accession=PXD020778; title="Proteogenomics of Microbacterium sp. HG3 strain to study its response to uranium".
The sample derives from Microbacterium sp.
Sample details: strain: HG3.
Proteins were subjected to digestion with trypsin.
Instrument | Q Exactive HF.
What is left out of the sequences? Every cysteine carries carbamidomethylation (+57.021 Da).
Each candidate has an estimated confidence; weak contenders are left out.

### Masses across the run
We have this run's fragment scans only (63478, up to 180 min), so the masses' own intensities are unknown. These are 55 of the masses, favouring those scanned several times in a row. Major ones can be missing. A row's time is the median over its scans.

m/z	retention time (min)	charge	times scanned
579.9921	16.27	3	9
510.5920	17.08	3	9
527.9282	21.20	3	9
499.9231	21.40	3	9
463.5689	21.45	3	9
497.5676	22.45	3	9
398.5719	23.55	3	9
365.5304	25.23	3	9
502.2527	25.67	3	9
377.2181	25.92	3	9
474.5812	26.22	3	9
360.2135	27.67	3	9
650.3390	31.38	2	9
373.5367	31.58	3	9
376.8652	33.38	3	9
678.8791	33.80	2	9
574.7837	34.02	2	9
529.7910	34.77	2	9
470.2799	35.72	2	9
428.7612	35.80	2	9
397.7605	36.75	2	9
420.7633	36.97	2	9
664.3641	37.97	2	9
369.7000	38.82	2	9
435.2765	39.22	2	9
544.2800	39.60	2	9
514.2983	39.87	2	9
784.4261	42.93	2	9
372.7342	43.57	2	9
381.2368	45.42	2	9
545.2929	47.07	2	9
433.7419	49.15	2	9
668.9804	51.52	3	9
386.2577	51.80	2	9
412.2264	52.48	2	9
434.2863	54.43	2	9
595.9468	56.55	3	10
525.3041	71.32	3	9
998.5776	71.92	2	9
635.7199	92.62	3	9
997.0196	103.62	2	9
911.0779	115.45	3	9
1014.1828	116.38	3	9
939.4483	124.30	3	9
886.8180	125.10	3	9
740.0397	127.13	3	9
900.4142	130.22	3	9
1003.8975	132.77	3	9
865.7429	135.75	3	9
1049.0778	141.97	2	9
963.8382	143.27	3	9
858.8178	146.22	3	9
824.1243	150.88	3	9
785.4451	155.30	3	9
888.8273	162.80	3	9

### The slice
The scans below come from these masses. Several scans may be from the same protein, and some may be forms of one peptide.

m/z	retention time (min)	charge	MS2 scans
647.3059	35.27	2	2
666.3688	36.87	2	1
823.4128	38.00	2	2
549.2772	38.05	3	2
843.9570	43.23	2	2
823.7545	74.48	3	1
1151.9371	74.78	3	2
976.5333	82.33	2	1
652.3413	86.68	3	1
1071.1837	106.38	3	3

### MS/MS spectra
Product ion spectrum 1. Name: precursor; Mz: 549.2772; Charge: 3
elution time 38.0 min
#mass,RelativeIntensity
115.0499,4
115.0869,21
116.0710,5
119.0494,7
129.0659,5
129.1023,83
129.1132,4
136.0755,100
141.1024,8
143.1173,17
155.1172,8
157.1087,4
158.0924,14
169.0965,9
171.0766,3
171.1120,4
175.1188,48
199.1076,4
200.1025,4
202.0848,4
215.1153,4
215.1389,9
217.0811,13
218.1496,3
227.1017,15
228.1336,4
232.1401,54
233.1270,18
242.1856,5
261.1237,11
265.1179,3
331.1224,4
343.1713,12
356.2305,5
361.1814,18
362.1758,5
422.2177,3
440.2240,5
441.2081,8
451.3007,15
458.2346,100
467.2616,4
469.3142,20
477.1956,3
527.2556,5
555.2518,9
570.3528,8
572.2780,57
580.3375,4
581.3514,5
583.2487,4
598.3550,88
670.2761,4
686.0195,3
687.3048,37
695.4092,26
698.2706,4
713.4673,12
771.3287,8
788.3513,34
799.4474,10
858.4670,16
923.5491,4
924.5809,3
Assignments:
y1: 175.1188
y2: 232.1401
y3: 361.1814
y4: 458.2346
y5: 572.2780
y6: 687.3048
y7: 788.3513
b2: 115.0499
b3: 228.1336
b4: 356.2305
b5: 469.3142
b6: 598.3550
b7: 695.4092
b8: 858.4670
y1-H2O: 157.1087
y1-NH3: 158.0924
y2-NH3: 215.1153
y3-H2O: 343.1713
y4-H2O: 440.2240
y4-NH3: 441.2081
y5-NH3: 555.2518
y6-NH3: 670.2761
y7-NH3: 771.3287
b5-H2O: 451.3007
internal GL-CO: 143.1173
internal GL: 171.1120
internal EP-CO: 199.1076
internal TD: 217.0811
internal EP: 227.1017
internal PY-CO: 233.1270
internal LK: 242.1856
internal PY: 261.1237
internal YT: 265.1179
internal TDN: 331.1224
internal PYTD: 477.1956
immonium R: 129.1132
immonium Y: 136.0755
Match: GGLKLEPYTDNPEGR
Match confidence: confident

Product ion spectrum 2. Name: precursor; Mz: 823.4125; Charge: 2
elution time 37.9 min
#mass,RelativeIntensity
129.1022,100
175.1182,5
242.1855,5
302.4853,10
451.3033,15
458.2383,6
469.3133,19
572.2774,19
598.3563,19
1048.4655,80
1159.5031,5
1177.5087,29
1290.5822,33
The same neutral mass as scan 1, in a different charge state and at about the same time. Recurring here: scan 1's b5, b6, y1, y4 and y5.
Assignments:
y1: 175.1182
y4: 458.2383
y5: 572.2774
y9: 1048.4655
y10: 1177.5087
y11: 1290.5822
b5: 469.3133
b6: 598.3563
y10-H2O: 1159.5031
b5-H2O: 451.3033
internal LK: 242.1855
Match: GGLKLEPYTDNPEGR
Match confidence: fairly confident

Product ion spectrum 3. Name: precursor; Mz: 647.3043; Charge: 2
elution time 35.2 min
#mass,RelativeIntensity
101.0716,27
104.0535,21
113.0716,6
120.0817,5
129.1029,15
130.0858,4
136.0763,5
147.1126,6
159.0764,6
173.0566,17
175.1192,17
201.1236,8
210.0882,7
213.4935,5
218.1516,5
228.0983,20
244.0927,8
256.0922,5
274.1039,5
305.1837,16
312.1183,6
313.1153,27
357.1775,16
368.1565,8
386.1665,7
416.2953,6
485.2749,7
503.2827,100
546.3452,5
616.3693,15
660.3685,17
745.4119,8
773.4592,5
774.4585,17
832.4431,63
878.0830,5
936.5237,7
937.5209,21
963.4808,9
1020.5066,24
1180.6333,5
Assignments:
y1: 147.1126
y2: 218.1516
y3: 305.1837
y5: 503.2827
y6: 616.3693
y7: 745.4119
y8: 832.4431
y9: 963.4808
y10: 1020.5066
b2: 173.0566
b3: 274.1039
y1-H2O: 129.1029
y1-NH3: 130.0858
y2-NH3: 201.1236
y5-H2O: 485.2749
b3-H2O: 256.0922
b4-H2O: 313.1153
internal GT: 159.0764
internal PTSA: 357.1775
immonium M: 104.0535
Match: DGTGMSEIPTSAK
Match confidence: confident
From: FHA domain-containing protein (F6W70_12145, A0AAD3X150, Microbacterium maritypicum)

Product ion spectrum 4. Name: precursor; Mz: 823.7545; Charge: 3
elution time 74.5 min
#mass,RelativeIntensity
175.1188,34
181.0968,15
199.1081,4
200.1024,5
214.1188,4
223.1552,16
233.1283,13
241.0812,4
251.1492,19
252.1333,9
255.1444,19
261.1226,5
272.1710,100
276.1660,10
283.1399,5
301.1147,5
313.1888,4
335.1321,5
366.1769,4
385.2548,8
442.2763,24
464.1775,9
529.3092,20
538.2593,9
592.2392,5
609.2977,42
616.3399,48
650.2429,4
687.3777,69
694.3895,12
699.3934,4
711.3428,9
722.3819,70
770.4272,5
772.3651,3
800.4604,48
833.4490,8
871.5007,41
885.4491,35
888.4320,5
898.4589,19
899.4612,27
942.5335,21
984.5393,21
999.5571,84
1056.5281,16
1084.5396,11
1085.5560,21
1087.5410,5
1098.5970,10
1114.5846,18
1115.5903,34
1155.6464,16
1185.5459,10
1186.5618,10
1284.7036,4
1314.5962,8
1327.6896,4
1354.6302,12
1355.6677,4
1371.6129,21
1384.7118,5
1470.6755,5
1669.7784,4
Assignments:
y1: 175.1188
y2: 272.1710
y3: 385.2548
y4: 442.2763
y5: 529.3092
y6: 616.3399
y7: 687.3777
y8: 800.4604
y9: 871.5007
y10: 942.5335
y11: 999.5571
y13: 1155.6464
b2: 251.1492
b3: 366.1769
b5: 538.2593
b6: 609.2977
b7: 722.3819
b8: 885.4491
b11: 1185.5459
b12: 1314.5962
b13: 1371.6129
b14: 1470.6755
b17: 1669.7784
y2-NH3: 255.1444
a2: 223.1552
a7: 694.3895
internal GAA: 200.1024
internal GVG: 214.1188
internal GNE: 301.1147
internal GAAI: 313.1888
internal YGN: 335.1321
internal YGNE: 464.1775
Match: HIDTAAIYGNEEGVGAAIASSGIPR
Match confidence: confident

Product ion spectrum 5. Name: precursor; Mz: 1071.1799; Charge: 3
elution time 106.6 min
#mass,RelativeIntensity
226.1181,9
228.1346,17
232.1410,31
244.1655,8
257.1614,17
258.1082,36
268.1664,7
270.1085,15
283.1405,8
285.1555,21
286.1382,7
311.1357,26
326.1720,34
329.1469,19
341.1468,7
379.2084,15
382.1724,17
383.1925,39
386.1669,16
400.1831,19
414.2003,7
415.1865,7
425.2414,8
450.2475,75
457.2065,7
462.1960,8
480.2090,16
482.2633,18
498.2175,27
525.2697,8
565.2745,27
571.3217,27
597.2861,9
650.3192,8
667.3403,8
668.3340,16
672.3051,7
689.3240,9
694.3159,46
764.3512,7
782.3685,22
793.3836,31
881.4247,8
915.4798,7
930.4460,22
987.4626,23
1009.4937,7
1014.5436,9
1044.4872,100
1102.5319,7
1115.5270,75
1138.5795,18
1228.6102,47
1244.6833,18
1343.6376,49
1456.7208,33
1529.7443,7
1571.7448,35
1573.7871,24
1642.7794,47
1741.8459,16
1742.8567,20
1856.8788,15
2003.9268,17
Assignments:
y2: 232.1410
y3: 379.2084
y4: 450.2475
y5: 565.2745
y5++: 283.1405
y6: 694.3159
y7: 793.3836
y8: 930.4460
y9: 987.4626
y10: 1044.4872
y11: 1115.5270
y12: 1228.6102
y13: 1343.6376
y14: 1456.7208
y15: 1571.7448
y16: 1642.7794
y17: 1741.8459
y18: 1856.8788
y19: 2003.9268
b4: 285.1555
b5: 400.1831
b6: 457.2065
b8: 667.3403
b9: 782.3685
b11: 1009.4937
b5-H2O: 382.1724
b9-H2O: 764.3512
a4: 257.1614
internal VQ: 228.1346
internal AAD: 258.1082
internal GPL: 268.1664
internal DGP: 270.1085
internal DVA: 286.1382
internal PLD: 326.1720
internal AAAD: 329.1469
internal ADGP: 341.1468
internal DGPL: 383.1925
internal DVQA: 414.2003
internal PLDV: 425.2414
internal AQFD: 462.1960
y17 13C: 1742.8567
Match: AAAADGPLDVQAQFDVADLDLAGGHVEDAFGR
Match confidence: confident

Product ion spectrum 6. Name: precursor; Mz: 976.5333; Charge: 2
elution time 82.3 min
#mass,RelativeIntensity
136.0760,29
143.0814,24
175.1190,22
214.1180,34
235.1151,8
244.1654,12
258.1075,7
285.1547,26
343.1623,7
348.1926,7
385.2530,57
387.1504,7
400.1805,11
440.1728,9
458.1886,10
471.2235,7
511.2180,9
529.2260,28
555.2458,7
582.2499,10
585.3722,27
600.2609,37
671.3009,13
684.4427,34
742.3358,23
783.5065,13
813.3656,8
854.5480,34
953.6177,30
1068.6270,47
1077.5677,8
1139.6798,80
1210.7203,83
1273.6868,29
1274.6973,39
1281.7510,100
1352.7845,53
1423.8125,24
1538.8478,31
Assignments:
y1: 175.1190
y3: 385.2530
y5: 585.3722
y6: 684.4427
y7: 783.5065
y8: 854.5480
y9: 953.6177
y10: 1068.6270
y11: 1139.6798
y12: 1210.7203
y13: 1281.7510
y14: 1352.7845
y15: 1423.8125
y16: 1538.8478
b2: 143.0814
b3: 214.1180
b4: 285.1547
b6: 529.2260
b7: 600.2609
b8: 671.3009
b9: 742.3358
b10: 813.3656
b6-H2O: 511.2180
b7-H2O: 582.2499
internal DAA: 258.1075
internal AAAE: 343.1623
internal AAED: 387.1504
Match: AAAAEDAAAAADVAVVTVPLR
Match confidence: fairly confident

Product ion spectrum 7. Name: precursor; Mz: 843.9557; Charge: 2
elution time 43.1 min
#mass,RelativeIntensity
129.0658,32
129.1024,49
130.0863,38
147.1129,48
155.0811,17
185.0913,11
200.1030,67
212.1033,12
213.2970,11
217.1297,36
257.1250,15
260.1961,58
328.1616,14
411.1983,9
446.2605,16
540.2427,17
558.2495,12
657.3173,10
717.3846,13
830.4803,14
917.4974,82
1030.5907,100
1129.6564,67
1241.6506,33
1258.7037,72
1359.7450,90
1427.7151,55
Assignments:
y1: 147.1129
y2: 260.1961
y4: 446.2605
y6: 717.3846
y7: 830.4803
y8: 917.4974
y9: 1030.5907
y10: 1129.6564
y11: 1258.7037
y12: 1359.7450
b2: 129.0658
b3: 200.1030
b4: 328.1616
b6: 558.2495
b7: 657.3173
b12: 1241.6506
b14: 1427.7151
y1-H2O: 129.1024
y1-NH3: 130.0863
b5-H2O: 411.1983
b6-H2O: 540.2427
internal GAQ: 257.1250
Match: AGAQTEVLSIRDGEIK
Match confidence: confident

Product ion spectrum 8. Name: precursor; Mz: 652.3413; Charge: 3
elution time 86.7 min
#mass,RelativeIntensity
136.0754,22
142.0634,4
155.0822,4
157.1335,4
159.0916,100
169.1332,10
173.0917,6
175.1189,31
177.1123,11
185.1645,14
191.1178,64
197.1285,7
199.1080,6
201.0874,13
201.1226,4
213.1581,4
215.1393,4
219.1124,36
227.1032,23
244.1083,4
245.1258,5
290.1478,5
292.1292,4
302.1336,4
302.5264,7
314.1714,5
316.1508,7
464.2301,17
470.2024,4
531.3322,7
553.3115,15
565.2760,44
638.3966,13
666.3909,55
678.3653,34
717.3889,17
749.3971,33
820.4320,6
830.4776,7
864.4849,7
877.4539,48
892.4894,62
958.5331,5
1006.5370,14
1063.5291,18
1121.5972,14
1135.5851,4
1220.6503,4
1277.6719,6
Assignments:
y1: 175.1189
y4: 464.2301
y5: 565.2760
y6: 678.3653
y7: 749.3971
y8: 820.4320
y9: 877.4539
y10: 1063.5291
b5: 553.3115
b6: 666.3909
b8: 892.4894
b10: 1135.5851
b12: 1277.6719
y2-NH3: 245.1258
b4-NH3++: 219.1124
a6: 638.3966
internal TA-H2O: 155.0822
internal TA: 173.0917
internal VL-CO: 185.1645
internal LT-H2O: 197.1285
internal PE-CO: 199.1080
internal EA: 201.0874
internal VL: 213.1581
internal LT: 215.1393
internal PE: 227.1032
internal WG: 244.1083
internal PEWG: 470.2024
immonium W: 159.0916
Match: RPEAVLPEWGAALTAMSR
Match confidence: confident
Probable second peptide in the scan: AFAELSDVYQIADKVER (3+), giving b3 290.1478, y6 717.3889, y7 830.4776, y8 958.5331, y9 1121.5972

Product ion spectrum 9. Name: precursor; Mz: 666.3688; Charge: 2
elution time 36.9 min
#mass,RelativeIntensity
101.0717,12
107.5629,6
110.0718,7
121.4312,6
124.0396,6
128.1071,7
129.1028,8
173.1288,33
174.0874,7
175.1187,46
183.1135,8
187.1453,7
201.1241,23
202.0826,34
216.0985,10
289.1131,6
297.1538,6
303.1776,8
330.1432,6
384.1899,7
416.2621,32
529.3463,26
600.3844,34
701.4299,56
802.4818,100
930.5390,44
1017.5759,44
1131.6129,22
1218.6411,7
Assignments:
y1: 175.1187
y2: 303.1776
y3: 416.2621
y4: 529.3463
y5: 600.3844
y6: 701.4299
y7: 802.4818
y8: 930.5390
y9: 1017.5759
y10: 1131.6129
y11: 1218.6411
b2: 201.1241
b2-H2O: 183.1135
b3-H2O: 297.1538
b4-H2O: 384.1899
a2: 173.1288
internal SN-CO: 174.0874
internal SN: 202.0826
internal SQ: 216.0985
internal SNS: 289.1131
internal NSQ: 330.1432
immonium Q: 101.0717
Match: LSNSQTTALLQR
Match confidence: confident

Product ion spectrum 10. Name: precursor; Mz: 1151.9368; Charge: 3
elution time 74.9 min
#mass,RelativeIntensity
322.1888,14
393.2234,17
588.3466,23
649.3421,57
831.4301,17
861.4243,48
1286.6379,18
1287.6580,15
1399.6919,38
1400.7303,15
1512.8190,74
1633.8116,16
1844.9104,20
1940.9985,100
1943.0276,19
Assignments:
y6: 588.3466
y8: 831.4301
y15: 1633.8116
y18: 1940.9985
b3: 322.1888
b4: 393.2234
b7: 649.3421
b9: 861.4243
b14: 1286.6379
b16: 1512.8190
Match: AIHAGQAPDPVTGAIIPPIYQSSTHVQDSVGGLR selected as M+1
Match confidence: fairly confident
From: Cystathionine gamma-synthase (F6W70_03380, A0AAD3X3A2, Microbacterium maritypicum)

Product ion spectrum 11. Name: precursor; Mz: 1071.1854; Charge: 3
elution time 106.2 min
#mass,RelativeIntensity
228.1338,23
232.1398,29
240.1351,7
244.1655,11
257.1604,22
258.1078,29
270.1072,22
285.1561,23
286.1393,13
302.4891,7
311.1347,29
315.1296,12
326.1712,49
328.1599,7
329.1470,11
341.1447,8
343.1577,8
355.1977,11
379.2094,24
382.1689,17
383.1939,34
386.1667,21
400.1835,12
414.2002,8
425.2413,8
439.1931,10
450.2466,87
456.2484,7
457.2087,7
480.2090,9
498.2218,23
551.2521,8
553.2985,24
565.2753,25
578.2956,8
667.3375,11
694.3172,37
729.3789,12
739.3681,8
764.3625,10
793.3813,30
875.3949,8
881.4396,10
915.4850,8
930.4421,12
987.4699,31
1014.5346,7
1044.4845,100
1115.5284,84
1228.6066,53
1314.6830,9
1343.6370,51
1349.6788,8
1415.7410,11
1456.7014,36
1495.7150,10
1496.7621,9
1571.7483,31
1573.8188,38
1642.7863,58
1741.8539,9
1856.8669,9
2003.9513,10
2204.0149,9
The same precursor as scan 5 and at about the same time. Recurring here: that scan's y12, y13, y14, y15, y16, y17, y18 and y19.
Assignments:
y2: 232.1398
y3: 379.2094
y4: 450.2466
y5: 565.2753
y6: 694.3172
y7: 793.3813
y8: 930.4421
y9: 987.4699
y10: 1044.4845
y11: 1115.5284
y12: 1228.6066
y13: 1343.6370
y14: 1456.7014
y15: 1571.7483
y16: 1642.7863
y17: 1741.8539
y18: 1856.8669
y19: 2003.9513
b4: 285.1561
b5: 400.1835
b6: 457.2087
b8: 667.3375
b10: 881.4396
b5-H2O: 382.1689
b6-H2O: 439.1931
b9-H2O: 764.3625
a4: 257.1604
internal AAD: 258.1078
internal DGP: 270.1072
internal DVA: 286.1393
internal AADG: 315.1296
internal PLD: 326.1712
internal QAQ: 328.1599
internal AAAD: 329.1470
internal ADGP: 341.1447
internal DGPL: 383.1939
internal DVQA: 414.2002
internal PLDV: 425.2413
internal PLDVQ: 553.2985
Match: AAAADGPLDVQAQFDVADLDLAGGHVEDAFGR
Match confidence: confident
Probable second peptide in the scan: AVGIDLGTTNSVVSVLEGGEPK (2+), giving b3 228.1338, y2 244.1655, b5 456.2484, y7 729.3789, y9 915.4850, y14 1415.7410, y16 1573.8188

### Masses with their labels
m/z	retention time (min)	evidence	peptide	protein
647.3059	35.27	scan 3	DGTGMSEIPTSAK	FHA domain-containing protein (A0AAD3X150)
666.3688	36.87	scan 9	LSNSQTTALLQR	-
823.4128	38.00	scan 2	GGLKLEPYTDNPEGR	-
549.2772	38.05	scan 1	GGLKLEPYTDNPEGR	-
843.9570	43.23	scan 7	AGAQTEVLSIRDGEIK	-
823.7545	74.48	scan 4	HIDTAAIYGNEEGVGAAIASSGIPR	-
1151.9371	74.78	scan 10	AIHAGQAPDPVTGAIIPPIYQSSTHVQDSVGGLR selected as M+1	Cystathionine gamma-synthase (A0AAD3X3A2)
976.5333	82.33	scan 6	AAAAEDAAAAADVAVVTVPLR	-
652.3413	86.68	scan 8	RPEAVLPEWGAALTAMSR	-
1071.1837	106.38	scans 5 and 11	AAAADGPLDVQAQFDVADLDLAGGHVEDAFGR	-